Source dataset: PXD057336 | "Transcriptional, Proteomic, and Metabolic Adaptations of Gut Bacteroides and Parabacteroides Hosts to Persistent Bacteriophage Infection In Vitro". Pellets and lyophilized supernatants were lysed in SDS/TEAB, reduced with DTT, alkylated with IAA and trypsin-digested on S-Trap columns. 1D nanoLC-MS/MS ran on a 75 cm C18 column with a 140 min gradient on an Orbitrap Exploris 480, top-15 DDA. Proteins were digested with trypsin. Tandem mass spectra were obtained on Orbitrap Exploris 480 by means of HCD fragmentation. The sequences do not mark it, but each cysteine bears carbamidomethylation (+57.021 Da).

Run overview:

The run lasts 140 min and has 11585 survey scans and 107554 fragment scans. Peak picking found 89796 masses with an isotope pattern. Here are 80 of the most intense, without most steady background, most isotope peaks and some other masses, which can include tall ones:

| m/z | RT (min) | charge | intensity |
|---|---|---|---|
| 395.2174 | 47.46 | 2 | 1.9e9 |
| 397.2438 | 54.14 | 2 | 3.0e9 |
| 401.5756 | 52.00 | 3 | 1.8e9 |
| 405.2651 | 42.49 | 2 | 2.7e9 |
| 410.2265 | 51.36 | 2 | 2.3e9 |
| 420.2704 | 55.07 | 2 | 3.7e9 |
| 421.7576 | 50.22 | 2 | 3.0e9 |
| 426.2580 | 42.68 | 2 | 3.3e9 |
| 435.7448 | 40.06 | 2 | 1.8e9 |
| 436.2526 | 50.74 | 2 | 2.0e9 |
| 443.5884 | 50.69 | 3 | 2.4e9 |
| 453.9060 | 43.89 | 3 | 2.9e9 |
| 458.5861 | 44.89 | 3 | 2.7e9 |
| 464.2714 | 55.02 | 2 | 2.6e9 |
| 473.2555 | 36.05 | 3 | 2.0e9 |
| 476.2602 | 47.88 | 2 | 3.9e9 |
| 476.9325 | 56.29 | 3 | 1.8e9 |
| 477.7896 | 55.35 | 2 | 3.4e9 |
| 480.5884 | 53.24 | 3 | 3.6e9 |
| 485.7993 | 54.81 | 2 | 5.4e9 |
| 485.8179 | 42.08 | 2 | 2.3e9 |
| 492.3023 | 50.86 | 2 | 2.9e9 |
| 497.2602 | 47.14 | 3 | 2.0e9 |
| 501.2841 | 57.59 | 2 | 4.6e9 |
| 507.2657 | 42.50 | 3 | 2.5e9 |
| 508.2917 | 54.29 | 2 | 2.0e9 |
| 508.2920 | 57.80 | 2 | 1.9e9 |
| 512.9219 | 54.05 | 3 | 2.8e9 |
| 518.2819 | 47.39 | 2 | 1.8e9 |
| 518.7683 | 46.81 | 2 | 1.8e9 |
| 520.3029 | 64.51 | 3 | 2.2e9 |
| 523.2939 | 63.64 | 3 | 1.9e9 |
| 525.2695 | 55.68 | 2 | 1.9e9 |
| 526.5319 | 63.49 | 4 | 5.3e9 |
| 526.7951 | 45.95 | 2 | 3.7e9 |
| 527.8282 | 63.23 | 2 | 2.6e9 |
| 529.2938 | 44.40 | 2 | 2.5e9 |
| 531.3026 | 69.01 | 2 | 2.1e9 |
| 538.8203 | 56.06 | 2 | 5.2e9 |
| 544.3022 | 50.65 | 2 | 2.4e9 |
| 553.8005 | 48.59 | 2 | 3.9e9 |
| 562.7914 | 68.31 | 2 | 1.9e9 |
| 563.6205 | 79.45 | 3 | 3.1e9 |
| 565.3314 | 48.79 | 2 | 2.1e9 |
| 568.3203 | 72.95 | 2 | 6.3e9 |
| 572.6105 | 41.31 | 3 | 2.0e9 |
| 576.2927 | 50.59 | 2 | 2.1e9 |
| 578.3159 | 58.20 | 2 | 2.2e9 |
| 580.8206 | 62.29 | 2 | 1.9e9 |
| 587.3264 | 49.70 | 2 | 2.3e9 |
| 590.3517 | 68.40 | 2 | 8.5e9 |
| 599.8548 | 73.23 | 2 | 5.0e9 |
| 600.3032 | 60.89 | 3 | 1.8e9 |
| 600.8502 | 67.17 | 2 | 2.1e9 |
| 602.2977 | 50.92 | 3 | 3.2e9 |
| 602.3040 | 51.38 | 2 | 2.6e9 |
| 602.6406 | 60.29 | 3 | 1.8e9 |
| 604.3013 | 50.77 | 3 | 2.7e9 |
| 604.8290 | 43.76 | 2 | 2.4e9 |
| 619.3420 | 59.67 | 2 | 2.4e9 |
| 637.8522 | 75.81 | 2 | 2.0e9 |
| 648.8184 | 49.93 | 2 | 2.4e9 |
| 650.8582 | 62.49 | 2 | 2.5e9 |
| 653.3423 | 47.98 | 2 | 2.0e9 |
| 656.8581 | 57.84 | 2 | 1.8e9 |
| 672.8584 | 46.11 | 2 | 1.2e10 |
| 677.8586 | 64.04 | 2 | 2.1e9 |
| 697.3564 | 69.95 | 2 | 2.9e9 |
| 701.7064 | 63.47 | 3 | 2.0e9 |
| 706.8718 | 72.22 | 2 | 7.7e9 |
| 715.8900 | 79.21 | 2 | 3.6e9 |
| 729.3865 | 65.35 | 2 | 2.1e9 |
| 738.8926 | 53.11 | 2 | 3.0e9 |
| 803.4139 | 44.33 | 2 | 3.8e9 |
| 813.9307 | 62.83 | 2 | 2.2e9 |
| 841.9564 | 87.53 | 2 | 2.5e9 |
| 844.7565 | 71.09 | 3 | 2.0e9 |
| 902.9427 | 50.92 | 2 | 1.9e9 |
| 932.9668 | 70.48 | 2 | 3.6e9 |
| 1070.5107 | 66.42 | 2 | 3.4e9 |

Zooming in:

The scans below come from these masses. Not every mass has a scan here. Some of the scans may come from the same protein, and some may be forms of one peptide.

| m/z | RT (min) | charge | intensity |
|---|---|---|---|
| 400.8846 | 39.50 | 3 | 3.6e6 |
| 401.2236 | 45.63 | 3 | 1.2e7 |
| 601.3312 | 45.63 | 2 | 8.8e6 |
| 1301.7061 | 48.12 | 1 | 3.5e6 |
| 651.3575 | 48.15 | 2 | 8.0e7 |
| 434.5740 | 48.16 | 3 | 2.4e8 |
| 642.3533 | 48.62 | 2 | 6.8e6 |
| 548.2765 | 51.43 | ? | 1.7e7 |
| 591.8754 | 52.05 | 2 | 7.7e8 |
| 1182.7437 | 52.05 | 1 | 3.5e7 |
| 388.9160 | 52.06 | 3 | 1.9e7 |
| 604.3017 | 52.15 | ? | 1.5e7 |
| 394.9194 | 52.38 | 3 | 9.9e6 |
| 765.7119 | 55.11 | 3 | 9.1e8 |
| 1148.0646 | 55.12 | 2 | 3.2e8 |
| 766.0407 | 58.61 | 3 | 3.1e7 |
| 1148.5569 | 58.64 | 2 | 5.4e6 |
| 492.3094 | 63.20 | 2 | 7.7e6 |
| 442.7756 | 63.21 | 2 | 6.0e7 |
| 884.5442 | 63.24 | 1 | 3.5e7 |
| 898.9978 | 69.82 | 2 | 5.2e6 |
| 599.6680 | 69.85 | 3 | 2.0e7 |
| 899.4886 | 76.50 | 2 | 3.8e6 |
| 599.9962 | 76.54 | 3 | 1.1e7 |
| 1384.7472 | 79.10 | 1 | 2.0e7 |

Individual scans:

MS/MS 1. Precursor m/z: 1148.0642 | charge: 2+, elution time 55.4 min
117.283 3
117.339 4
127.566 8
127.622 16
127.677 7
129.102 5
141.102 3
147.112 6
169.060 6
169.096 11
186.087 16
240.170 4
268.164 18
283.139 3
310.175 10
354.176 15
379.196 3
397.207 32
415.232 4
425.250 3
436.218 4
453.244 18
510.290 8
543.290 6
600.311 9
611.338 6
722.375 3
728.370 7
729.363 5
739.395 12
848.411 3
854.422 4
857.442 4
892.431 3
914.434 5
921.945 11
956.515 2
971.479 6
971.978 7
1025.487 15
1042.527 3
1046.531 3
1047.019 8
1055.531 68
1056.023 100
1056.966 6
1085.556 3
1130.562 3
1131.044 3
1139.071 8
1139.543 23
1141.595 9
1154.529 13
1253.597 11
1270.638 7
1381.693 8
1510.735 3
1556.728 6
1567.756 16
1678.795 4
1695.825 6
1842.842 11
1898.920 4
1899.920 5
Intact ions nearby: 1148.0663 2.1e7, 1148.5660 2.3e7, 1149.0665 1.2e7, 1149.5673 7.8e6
Peak labels:
147.11 → y1
310.18 → y2
397.21 → y3
510.29 → y4
611.34 → y5
739.40 → y6
854.42 → y7
1025.49 → y9
1154.53 → y10
1253.60 → y11
1381.69 → y12
1510.74 → y13
1567.76 → y14
1695.83 → y15
848.41 → y15(2+)
921.95 → y16(2+)
971.48 → y17(2+)
1055.53 → y19(2+)
186.09 → b2
283.14 → b3
354.18 → b4
453.24 → b5
600.31 → b6
728.37 → b7
914.43 → b9
1042.53 → b10
1141.60 → b11
1270.64 → b12
1556.73 → b15
1898.92 → b18
129.10 → y1-H2O
379.20 → y3-H2O
722.38 → y6-NH3
1678.80 → y15-NH3
169.06 → b2-NH3
436.22 → b5-NH3
425.25 → a5
1139.54 → parent-NH3(2+)
141.10 → internal PA-CO
169.10 → internal PA
268.16 → internal PAV
415.23 → internal PAVF
543.29 → internal PAVFQ
971.98 → y17(2+) 13C
1899.92 → b18 13C
Candidates, best first:
1. GQPAVFQGEKVEGNDQTISYK (99%)

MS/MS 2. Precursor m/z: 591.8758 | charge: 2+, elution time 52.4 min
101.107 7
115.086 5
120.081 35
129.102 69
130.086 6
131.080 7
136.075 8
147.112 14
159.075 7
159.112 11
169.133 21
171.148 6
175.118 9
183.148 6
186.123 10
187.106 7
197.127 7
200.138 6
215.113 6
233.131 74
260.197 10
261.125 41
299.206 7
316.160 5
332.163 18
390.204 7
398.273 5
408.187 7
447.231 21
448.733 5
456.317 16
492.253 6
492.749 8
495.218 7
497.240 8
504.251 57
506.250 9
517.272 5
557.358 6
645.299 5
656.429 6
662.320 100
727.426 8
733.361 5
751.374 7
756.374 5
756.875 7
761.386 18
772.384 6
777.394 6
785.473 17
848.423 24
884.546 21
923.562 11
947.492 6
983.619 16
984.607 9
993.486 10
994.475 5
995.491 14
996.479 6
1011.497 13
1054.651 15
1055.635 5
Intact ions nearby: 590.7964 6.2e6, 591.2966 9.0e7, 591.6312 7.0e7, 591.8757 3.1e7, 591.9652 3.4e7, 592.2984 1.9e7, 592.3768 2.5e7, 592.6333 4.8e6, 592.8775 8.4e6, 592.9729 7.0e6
Peak labels:
147.11 → y1
260.20 → y2
456.32 → y4
557.36 → y5
656.43 → y6
785.47 → y7
884.55 → y8
983.62 → y9
1054.65 → y10
200.14 → b2
299.21 → b3
398.27 → b4
727.43 → b7
923.56 → b9
129.10 → y1-H2O
130.09 → y1-NH3
101.11 → a1
Candidates, best first:
1. KAVVEVTPVLK (99%)
Likely co-fragmented peptide: M(ox)LAGKPYFSVASGGGTGR, charge 3, m/z 591.30; its peaks: y1 175.12, b2 261.13, b3 332.16, y5 447.23, y6 504.25, y8 662.32, y9 761.39, b7 777.39, y10 848.42, y11 995.49, b9 1011.50

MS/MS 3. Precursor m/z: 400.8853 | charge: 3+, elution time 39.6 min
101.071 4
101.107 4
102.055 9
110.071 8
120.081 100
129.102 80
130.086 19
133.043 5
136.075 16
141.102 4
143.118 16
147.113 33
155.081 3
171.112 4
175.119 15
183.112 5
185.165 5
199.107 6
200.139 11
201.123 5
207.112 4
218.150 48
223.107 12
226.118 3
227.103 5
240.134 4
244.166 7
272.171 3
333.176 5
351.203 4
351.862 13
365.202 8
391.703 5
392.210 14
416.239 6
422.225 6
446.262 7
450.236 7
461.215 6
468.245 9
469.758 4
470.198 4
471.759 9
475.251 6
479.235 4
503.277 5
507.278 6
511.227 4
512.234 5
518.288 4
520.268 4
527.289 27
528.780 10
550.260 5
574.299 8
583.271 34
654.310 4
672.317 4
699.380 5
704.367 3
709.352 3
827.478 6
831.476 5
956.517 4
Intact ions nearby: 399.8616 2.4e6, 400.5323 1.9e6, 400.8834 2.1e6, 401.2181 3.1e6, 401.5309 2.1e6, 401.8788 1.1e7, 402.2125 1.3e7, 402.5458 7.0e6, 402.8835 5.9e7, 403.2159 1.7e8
Peak labels:
147.11 → y1
699.38 → y5
827.48 → y6
956.52 → y7
527.29 → y8(2+)
351.86 → y8(3+)
129.10 → y1-H2O
130.09 → y1-NH3
469.76 → y7-H2O(2+)
518.29 → y8-H2O(2+)
101.11 → imm(K)
102.06 → imm(E)
120.08 → imm(F)
136.08 → imm(Y)
Candidates, best first:
1. FPEKYFNKK (99%)

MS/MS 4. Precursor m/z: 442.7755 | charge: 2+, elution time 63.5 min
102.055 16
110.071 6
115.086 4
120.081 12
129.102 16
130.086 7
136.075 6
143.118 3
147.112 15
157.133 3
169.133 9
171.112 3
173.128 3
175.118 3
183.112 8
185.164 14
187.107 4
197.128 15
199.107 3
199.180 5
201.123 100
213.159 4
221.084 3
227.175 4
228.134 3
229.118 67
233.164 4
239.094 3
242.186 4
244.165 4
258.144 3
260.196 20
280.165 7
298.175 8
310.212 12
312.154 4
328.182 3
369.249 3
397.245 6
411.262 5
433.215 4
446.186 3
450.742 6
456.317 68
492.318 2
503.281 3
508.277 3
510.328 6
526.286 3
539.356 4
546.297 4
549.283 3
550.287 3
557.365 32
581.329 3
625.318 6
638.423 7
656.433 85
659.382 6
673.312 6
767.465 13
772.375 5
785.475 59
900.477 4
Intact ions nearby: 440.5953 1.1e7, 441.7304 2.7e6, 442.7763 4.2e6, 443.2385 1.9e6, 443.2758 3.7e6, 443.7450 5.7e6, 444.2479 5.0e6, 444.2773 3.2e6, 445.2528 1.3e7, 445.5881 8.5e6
Against scan 2, this peptide measures about 298.20 Da lighter. Recurring here: that scan's y1, y2, y4, y5, y6 and y7.
Peak labels:
147.11 → y1
260.20 → y2
456.32 → y4
557.37 → y5
656.43 → y6
785.48 → y7
229.12 → b2
328.18 → b3
526.29 → b5
129.10 → y1-H2O
130.09 → y1-NH3
242.19 → y2-H2O
539.36 → y5-H2O
638.42 → y6-H2O
767.47 → y7-H2O
508.28 → b5-H2O
201.12 → a2
169.13 → internal PV-CO
171.11 → internal TP-CO
185.16 → internal VL-CO
197.13 → internal PV
199.11 → internal TP
213.16 → internal VL
280.17 → internal VTP-H2O
298.18 → internal VTP
310.21 → internal PVL
397.25 → internal VTPV
411.26 → internal TPVL
102.06 → imm(E)
Candidates, best first:
1. VEVTPVLK (99%)

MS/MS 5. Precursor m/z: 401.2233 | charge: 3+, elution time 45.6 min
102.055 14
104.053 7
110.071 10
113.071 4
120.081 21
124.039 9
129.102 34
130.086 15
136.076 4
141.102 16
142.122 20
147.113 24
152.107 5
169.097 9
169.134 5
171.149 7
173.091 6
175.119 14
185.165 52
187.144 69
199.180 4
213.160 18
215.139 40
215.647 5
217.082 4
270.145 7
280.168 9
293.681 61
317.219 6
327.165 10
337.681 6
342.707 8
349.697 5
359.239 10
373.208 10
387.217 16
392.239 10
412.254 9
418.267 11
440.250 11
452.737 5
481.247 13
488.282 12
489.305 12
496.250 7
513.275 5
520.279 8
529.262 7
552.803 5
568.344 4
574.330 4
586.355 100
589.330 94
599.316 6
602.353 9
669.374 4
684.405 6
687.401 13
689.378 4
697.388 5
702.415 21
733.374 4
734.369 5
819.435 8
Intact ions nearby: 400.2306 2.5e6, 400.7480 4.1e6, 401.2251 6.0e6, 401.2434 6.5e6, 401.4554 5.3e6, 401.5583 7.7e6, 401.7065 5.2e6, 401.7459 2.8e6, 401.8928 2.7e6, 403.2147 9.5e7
Peak labels:
147.11 → y1
373.21 → y3
520.28 → y4
819.44 → y7
552.80 → y10(2+)
169.10 → b2
270.15 → b3
129.10 → y1-H2O
130.09 → y1-NH3
141.10 → a2
102.06 → imm(E)
120.08 → imm(F)
Candidates, best first:
1. PATINGKFPEK (90%)

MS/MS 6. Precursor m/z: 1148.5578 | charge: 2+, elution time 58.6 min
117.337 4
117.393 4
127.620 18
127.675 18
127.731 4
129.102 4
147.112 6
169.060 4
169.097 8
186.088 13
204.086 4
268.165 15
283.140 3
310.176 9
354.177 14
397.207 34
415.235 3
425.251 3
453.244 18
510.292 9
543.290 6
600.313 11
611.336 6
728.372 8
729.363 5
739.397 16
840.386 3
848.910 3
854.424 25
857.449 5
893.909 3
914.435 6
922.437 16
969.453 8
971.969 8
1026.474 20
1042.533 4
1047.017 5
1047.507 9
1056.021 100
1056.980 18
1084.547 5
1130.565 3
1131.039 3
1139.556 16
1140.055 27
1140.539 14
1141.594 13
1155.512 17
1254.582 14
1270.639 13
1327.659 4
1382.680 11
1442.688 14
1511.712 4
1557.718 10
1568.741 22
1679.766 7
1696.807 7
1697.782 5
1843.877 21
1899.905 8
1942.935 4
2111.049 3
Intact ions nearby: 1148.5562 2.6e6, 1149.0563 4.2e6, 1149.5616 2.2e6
Relative to scan 1, the neutral mass is about 0.99 Da heavier. Shared peaks include scan 1's b12, y1, y2, y3, y4, y5, y6 and y7. Shifted by that mass: that scan's b15 to 1557.72, b18 to 1899.91, y9 to 1026.47, y10 to 1155.51, y11 to 1254.58.
Peak labels:
147.11 → y1
310.18 → y2
397.21 → y3
510.29 → y4
611.34 → y5
739.40 → y6
854.42 → y7
969.45 → y8
1026.47 → y9
1155.51 → y10
1254.58 → y11
1382.68 → y12
1511.71 → y13
1568.74 → y14
1696.81 → y15
848.91 → y15(2+)
1843.88 → y16
922.44 → y16(2+)
1942.94 → y17
971.97 → y17(2+)
1056.02 → y19(2+)
186.09 → b2
283.14 → b3
354.18 → b4
453.24 → b5
600.31 → b6
728.37 → b7
914.44 → b9
1042.53 → b10
1141.59 → b11
1270.64 → b12
1327.66 → b13
1442.69 → b14
1557.72 → b15
893.91 → b17(2+)
1899.91 → b18
129.10 → y1-H2O
1679.77 → y15-NH3
840.39 → y15-NH3(2+)
1047.02 → y19-H2O(2+)
1047.51 → y19-NH3(2+)
169.06 → b2-NH3
425.25 → a5
1139.56 → parent-H2O(2+)
1140.06 → parent-NH3(2+)
169.10 → internal PA
268.17 → internal PAV
415.24 → internal PAVF
543.29 → internal PAVFQ
Candidates, best first:
1. GQPAVFQGEKVEGN(deam)DQTISYK (99%)

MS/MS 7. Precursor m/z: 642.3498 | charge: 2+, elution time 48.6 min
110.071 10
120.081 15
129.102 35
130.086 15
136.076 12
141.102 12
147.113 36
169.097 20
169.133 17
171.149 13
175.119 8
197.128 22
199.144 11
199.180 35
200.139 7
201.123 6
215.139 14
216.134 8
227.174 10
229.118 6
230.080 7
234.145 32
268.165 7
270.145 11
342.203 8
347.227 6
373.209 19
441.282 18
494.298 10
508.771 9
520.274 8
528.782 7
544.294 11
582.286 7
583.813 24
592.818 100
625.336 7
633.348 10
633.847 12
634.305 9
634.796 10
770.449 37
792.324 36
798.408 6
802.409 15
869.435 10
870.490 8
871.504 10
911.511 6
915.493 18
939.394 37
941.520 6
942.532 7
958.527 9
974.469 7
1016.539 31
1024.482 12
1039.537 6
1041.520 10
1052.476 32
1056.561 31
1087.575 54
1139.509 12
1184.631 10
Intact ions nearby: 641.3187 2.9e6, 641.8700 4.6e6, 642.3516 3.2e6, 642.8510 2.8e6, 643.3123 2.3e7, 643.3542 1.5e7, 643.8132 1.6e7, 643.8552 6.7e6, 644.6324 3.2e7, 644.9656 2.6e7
Against scan 5, the neutral mass is about 82.04 Da heavier. The peaks in common include that scan's y1, y3 and y4.
Peak labels:
147.11 → y1
373.21 → y3
520.27 → y4
802.41 → y7
915.49 → y8
1016.54 → y9
508.77 → y9(2+)
1087.58 → y10
544.29 → y10(2+)
1184.63 → y11
592.82 → y11(2+)
197.13 → b2
268.17 → b3
129.10 → y1-H2O
130.09 → y1-NH3
583.81 → y11-H2O(2+)
169.13 → a2
633.35 → parent-H2O(2+)
141.10 → internal PA-CO
169.10 → internal PA
215.14 → internal TI
270.15 → internal PAT
120.08 → imm(F)
633.85 → parent-H2O(2+) 13C
Candidates, best first:
1. VPATIN(-nh3)GKFPEK (75%)

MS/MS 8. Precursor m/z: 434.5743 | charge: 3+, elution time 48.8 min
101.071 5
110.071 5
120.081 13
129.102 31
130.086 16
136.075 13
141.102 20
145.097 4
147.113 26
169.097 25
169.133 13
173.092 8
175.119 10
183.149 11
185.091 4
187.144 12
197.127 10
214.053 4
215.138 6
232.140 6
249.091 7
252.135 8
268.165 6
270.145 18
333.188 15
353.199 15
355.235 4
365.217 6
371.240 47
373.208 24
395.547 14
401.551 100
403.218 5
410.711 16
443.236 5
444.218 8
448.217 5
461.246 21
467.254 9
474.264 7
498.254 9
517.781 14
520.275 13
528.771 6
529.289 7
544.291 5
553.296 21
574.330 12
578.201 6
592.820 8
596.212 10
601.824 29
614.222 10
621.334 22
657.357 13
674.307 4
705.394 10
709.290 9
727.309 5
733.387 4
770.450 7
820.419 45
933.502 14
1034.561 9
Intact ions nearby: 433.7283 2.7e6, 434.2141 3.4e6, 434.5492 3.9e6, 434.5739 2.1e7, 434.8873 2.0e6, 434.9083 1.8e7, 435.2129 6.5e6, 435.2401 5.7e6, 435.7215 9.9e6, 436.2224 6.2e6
Against scan 5, this peptide measures about 100.05 Da heavier. Recurring here: that scan's y1, y3 and y4.
Peak labels:
147.11 → y1
373.21 → y3
520.28 → y4
705.39 → y6
353.20 → y6(2+)
820.42 → y7
410.71 → y7(2+)
933.50 → y8
467.25 → y8(2+)
1034.56 → y9
517.78 → y9(2+)
553.30 → y10(2+)
601.82 → y11(2+)
401.55 → y11(3+)
197.13 → b2
268.17 → b3
129.10 → y1-H2O
130.09 → y1-NH3
544.29 → y10-H2O(2+)
592.82 → y11-H2O(2+)
169.13 → a2
252.14 → internal PAT-H2O
270.15 → internal PAT
448.22 → internal N(deam)GKF
498.25 → internal PATIN(deam)
120.08 → imm(F)
Candidates, best first:
1. VPATIN(deam)GKFPEK (99%)

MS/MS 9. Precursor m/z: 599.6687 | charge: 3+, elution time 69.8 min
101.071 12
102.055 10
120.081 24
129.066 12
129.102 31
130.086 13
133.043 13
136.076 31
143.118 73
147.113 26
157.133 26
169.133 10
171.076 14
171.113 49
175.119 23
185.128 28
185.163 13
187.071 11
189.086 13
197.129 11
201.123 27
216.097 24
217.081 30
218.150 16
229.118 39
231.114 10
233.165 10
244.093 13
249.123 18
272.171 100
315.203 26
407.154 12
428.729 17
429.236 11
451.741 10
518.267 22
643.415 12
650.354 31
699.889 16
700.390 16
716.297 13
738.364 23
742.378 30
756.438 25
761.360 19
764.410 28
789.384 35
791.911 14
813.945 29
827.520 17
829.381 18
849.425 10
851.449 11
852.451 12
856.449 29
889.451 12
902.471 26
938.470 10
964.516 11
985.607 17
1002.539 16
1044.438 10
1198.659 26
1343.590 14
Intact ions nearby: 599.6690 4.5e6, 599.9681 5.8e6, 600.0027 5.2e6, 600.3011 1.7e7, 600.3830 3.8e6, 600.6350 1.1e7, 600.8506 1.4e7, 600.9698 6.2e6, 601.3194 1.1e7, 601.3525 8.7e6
Peak labels:
147.11 → y1
218.15 → y2
761.36 → y7
889.45 → y8
1002.54 → y9
1198.66 → y11
650.35 → y12(2+)
699.89 → y13(2+)
764.41 → y14(2+)
813.95 → y15(2+)
171.11 → b2
129.10 → y1-H2O
130.09 → y1-NH3
201.12 → y2-NH3
143.12 → a2
244.09 → internal GGE
429.24 → internal VEVT
102.06 → imm(E)
700.39 → y13(2+) 13C
Candidates, best first:
1. AVVEVTPVLKWNGGEAK (99%)

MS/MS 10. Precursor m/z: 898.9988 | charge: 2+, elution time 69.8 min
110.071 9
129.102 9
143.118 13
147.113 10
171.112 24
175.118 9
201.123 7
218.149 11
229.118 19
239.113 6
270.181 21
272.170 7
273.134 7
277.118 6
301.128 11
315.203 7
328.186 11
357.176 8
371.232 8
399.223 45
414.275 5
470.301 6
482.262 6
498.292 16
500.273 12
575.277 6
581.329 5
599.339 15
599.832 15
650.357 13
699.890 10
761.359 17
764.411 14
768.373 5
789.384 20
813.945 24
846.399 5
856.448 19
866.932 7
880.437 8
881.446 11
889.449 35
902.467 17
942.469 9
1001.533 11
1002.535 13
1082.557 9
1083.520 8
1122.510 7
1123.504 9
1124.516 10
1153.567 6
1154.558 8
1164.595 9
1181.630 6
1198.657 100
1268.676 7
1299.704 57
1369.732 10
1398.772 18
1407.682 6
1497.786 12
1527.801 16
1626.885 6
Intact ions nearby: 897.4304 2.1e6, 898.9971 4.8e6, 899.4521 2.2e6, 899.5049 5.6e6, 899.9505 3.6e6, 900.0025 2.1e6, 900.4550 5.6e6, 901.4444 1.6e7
Same neutral mass as scan 9, at another charge and at about the same time. Recurring here: scan 9's y7, y8, y9, y11, y12(2+), y13(2+), y14(2+) and y15(2+).
Peak labels:
147.11 → y1
218.15 → y2
575.28 → y6
761.36 → y7
889.45 → y8
1002.54 → y9
1198.66 → y11
599.83 → y11(2+)
1299.70 → y12
650.36 → y12(2+)
1398.77 → y13
699.89 → y13(2+)
1527.80 → y14
764.41 → y14(2+)
1626.89 → y15
813.95 → y15(2+)
171.11 → b2
270.18 → b3
399.22 → b4
498.29 → b5
599.34 → b6
129.10 → y1-H2O
201.12 → y2-NH3
1181.63 → y11-NH3
581.33 → b6-H2O
143.12 → a2
229.12 → internal VE
328.19 → internal VVE
Candidates, best first:
1. AVVEVTPVLKWNGGEAK (99%)
Likely co-fragmented peptide: HYQTGELIPDELVQR, charge 2, m/z 899.46; its peaks: y1 175.12, b2 301.13, y7 856.45, b8 942.47, y11 1268.68, y12 1369.73, y13 1497.79

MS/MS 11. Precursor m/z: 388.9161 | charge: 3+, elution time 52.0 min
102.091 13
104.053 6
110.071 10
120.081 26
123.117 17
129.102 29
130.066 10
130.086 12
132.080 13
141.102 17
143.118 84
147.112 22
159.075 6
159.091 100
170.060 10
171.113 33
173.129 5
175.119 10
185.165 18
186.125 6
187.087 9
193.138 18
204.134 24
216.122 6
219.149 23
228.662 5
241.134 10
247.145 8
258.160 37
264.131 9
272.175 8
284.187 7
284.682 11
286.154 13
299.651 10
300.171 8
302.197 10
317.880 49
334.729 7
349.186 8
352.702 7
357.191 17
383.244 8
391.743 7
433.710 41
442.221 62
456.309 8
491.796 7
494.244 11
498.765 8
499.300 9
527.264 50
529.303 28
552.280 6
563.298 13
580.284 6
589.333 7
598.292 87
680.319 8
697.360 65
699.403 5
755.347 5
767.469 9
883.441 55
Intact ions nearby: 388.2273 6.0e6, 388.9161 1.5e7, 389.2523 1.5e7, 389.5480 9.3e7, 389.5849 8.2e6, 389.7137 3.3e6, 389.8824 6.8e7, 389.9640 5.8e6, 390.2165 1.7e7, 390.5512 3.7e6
Peak labels: no assignments
Candidates, best first: unassigned

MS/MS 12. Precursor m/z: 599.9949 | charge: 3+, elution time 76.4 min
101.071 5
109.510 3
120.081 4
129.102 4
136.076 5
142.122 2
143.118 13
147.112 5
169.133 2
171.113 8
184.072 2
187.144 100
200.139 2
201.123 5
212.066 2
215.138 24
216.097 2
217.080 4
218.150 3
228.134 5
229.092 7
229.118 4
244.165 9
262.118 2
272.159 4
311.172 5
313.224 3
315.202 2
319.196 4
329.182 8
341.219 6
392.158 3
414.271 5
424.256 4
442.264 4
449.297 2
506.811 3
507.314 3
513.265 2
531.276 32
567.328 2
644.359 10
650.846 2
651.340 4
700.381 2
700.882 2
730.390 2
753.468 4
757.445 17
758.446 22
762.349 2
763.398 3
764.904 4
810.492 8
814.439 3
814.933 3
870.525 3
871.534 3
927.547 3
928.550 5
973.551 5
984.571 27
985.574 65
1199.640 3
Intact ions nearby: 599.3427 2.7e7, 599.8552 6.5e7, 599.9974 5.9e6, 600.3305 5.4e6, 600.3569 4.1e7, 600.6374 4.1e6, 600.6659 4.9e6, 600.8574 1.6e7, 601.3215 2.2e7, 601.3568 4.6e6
Peak labels:
147.11 → y1
218.15 → y2
1199.64 → y11
650.85 → y12(2+)
700.38 → y13(2+)
764.90 → y14(2+)
814.44 → y15(2+)
171.11 → b2
129.10 → y1-H2O
200.14 → y2-H2O
201.12 → y2-NH3
329.18 → y3-H2O
143.12 → a2
700.88 → y13(2+) 13C
Candidates, best first:
1. AVVEVTPVLKWDGGEAK (90%)
Likely co-fragmented peptide: TIGGIIIPDTAK, charge 2, m/z 599.86; its peaks: b2 215.14, b3 272.16, y3 319.20, b5 442.26, y5 531.28, y6 644.36, y7 757.45, y8 870.53, y9 927.55, y10 984.57

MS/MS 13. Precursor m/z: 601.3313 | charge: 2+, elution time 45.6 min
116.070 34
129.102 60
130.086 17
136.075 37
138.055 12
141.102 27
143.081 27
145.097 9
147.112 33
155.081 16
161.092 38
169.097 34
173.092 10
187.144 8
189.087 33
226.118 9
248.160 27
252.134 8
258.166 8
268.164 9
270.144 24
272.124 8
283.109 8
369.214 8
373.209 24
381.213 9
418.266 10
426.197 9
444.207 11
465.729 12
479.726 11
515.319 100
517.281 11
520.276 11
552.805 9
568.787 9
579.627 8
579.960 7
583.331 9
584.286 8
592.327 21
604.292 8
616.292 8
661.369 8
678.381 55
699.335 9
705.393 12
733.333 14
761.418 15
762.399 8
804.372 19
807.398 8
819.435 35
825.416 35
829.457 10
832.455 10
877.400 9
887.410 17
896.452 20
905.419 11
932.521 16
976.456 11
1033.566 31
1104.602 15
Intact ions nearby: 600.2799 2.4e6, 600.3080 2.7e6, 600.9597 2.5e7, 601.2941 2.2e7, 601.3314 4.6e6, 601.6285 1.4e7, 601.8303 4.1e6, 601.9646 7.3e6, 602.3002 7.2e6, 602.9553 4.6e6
The same neutral mass as scan 5, in a different charge state and at about the same time. The peaks in common include scan 5's b2, b3, y1, y3, y4, y7 and y10(2+).
Peak labels:
147.11 → y1
373.21 → y3
520.28 → y4
705.39 → y6
819.44 → y7
932.52 → y8
1033.57 → y9
517.28 → y9(2+)
1104.60 → y10
552.81 → y10(2+)
169.10 → b2
270.14 → b3
829.46 → b8
129.10 → y1-H2O
130.09 → y1-NH3
252.13 → b3-H2O
141.10 → a2
592.33 → parent-H2O(2+)
Candidates, best first:
1. PATINGKFPEK (99%)

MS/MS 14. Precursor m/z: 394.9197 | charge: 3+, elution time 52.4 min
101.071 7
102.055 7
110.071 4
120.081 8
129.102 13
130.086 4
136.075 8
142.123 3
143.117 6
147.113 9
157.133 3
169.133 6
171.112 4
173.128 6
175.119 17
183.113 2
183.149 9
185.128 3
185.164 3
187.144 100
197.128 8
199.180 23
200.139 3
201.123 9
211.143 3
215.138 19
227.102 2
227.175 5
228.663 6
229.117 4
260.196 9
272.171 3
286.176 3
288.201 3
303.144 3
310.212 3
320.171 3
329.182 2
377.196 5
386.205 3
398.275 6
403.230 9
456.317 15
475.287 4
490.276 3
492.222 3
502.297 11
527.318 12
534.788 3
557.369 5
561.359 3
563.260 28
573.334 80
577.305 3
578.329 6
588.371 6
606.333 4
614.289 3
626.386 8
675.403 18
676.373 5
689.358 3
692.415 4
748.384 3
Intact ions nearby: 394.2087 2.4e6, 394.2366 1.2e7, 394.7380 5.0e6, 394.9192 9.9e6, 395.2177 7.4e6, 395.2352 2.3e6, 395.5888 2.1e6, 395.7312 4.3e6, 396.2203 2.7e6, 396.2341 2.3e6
The same neutral mass as scan 2, in a different charge state and at about the same time. Shared peaks include that scan's b2, b4, y1, y2, y4 and y5.
Peak labels:
147.11 → y1
260.20 → y2
456.32 → y4
228.66 → y4(2+)
557.37 → y5
200.14 → b2
398.28 → b4
527.32 → b5
626.39 → b6
129.10 → y1-H2O
130.09 → y1-NH3
183.11 → b2-NH3
102.06 → imm(E)
Candidates, best first:
1. KAVVEVTPVLK (90%)

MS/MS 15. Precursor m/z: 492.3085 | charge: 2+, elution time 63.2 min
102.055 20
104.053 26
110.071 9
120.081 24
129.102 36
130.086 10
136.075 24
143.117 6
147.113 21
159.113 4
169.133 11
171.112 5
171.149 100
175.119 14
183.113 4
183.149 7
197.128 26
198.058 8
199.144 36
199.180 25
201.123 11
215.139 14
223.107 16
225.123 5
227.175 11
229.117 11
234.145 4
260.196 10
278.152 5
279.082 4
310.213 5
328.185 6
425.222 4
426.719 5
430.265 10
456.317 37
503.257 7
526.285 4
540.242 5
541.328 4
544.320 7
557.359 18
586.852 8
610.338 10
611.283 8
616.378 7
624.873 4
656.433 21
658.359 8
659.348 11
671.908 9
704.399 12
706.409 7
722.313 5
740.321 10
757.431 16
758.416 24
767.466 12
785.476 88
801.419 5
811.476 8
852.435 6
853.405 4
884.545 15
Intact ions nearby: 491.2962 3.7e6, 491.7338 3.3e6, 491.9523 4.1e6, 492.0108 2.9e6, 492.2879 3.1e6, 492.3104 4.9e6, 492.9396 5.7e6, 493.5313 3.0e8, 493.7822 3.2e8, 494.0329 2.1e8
Against scan 4, the neutral mass is about 99.07 Da heavier. The two peak together, so the shorter may have broken off the longer in the ion source. Shared peaks include scan 4's y1, y2, y4, y5, y6 and y7. Moved by the same mass: that scan's b2 to 328.19 (b3 here).
Peak labels:
147.11 → y1
260.20 → y2
456.32 → y4
557.36 → y5
656.43 → y6
785.48 → y7
884.55 → y8
199.14 → b2
328.19 → b3
129.10 → y1-H2O
130.09 → y1-NH3
767.47 → y7-H2O
706.41 → b7-H2O
171.15 → a2
169.13 → internal PV-CO
183.11 → internal VT-H2O
197.13 → internal PV
201.12 → internal VT
229.12 → internal VE
310.21 → internal PVL
102.06 → imm(E)
Candidates, best first:
1. VVEVTPVLK (99%)

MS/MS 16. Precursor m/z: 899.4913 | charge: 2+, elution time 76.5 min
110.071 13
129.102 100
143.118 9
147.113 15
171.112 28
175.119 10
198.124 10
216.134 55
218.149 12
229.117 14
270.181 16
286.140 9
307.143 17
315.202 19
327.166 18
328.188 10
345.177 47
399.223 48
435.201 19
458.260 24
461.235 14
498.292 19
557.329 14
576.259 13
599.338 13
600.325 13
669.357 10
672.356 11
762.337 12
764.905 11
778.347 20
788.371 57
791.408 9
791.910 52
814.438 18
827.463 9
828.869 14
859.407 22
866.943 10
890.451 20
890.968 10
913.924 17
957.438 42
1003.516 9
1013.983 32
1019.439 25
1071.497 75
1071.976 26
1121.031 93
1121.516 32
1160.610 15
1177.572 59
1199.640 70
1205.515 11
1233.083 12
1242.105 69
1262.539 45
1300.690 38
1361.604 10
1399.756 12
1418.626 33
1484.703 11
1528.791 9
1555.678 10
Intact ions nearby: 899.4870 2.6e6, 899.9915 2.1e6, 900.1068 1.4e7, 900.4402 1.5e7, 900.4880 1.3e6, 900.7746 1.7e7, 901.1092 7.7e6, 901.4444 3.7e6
The same neutral mass as scan 12, in a different charge state and at about the same time. Recurring here: scan 12's b2, y1, y2, y11, y14(2+) and y15(2+).
Peak labels:
147.11 → y1
218.15 → y2
461.24 → y5
576.26 → y6
762.34 → y7
1003.52 → y9
1199.64 → y11
600.33 → y11(2+)
1300.69 → y12
1399.76 → y13
1528.79 → y14
764.91 → y14(2+)
814.44 → y15(2+)
171.11 → b2
270.18 → b3
399.22 → b4
498.29 → b5
599.34 → b6
129.10 → y1-H2O
143.12 → a2
890.97 → parent-NH3(2+)
328.19 → internal VVE
Candidates, best first:
1. AVVEVTPVLKWDGGEAK (99%)
Likely co-fragmented peptide: SKEIVDISGLTHGVGWCAPQQGACK, charge 3, m/z 900.11; its peaks: b2 216.13, y2 307.14, b3 345.18, y4 435.20, b4 458.26, b5 557.33, b6 672.36, y7 788.37, y8 859.41, y9 1019.44, y10 1205.52, y11 1262.54, y12 1361.60, y13 1418.63, y14 1555.68

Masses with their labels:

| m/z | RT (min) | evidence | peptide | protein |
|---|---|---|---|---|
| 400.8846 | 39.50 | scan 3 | FPEKYFNKK | Tetratricopeptide repeat protein (A0A412P5Y6) |
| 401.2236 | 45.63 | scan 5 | PATINGKFPEK | Tetratricopeptide repeat protein (A0A412P5Y6) |
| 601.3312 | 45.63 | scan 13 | PATINGKFPEK | Tetratricopeptide repeat protein (A0A412P5Y6) |
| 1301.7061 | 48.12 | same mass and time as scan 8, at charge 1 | VPATIN(deam)GKFPEK | Tetratricopeptide repeat protein (A0A412P5Y6) |
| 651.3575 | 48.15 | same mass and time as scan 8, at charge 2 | VPATIN(deam)GKFPEK | Tetratricopeptide repeat protein (A0A412P5Y6) |
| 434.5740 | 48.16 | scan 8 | VPATIN(deam)GKFPEK | Tetratricopeptide repeat protein (A0A412P5Y6) |
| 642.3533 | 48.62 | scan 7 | VPATIN(-nh3)GKFPEK (uncertain) | Tetratricopeptide repeat protein (A0A412P5Y6), if the peptide is right |
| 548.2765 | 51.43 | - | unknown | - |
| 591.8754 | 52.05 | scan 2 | KAVVEVTPVLK | Tetratricopeptide repeat protein (A0A412P5Y6) |
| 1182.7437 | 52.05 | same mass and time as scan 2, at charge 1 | KAVVEVTPVLK | Tetratricopeptide repeat protein (A0A412P5Y6) |
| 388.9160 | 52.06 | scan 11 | unknown | - |
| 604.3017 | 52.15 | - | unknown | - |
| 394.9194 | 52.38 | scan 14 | KAVVEVTPVLK | Tetratricopeptide repeat protein (A0A412P5Y6) |
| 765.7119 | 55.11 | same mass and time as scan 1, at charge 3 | GQPAVFQGEKVEGNDQTISYK | Tetratricopeptide repeat protein (A0A412P5Y6) |
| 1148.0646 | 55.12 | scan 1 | GQPAVFQGEKVEGNDQTISYK | Tetratricopeptide repeat protein (A0A412P5Y6) |
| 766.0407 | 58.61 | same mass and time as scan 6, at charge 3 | GQPAVFQGEKVEGN(deam)DQTISYK | Tetratricopeptide repeat protein (A0A412P5Y6) |
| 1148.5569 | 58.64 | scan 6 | GQPAVFQGEKVEGN(deam)DQTISYK | Tetratricopeptide repeat protein (A0A412P5Y6) |
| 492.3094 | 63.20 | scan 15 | VVEVTPVLK | Tetratricopeptide repeat protein (A0A412P5Y6) |
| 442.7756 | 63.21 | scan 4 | VEVTPVLK | Tetratricopeptide repeat protein (A0A412P5Y6) |
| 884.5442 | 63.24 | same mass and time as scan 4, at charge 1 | VEVTPVLK | Tetratricopeptide repeat protein (A0A412P5Y6) |
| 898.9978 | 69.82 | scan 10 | AVVEVTPVLKWNGGEAK | Tetratricopeptide repeat protein (A0A412P5Y6) |
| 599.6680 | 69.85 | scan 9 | AVVEVTPVLKWNGGEAK | Tetratricopeptide repeat protein (A0A412P5Y6) |
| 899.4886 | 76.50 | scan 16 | AVVEVTPVLKWDGGEAK | Tetratricopeptide repeat protein (A0A412P5Y6) (or a close relative) |
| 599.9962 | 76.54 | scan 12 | AVVEVTPVLKWDGGEAK | Tetratricopeptide repeat protein (A0A412P5Y6) (or a close relative) |
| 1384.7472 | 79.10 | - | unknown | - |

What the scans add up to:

- Scans 1, 2, 3, 4, 5, 6, 8, 9, 10, 12, 13, 14, 15 and 16: 9 peptides of Tetratricopeptide repeat protein (DWX27_16610, A0A412P5Y6, Bacteroides intestinalis). These scans cover residues 46-100 of its 563 residues. 1 of the peptides could also come from a close relative. Scan 7 may belong here too.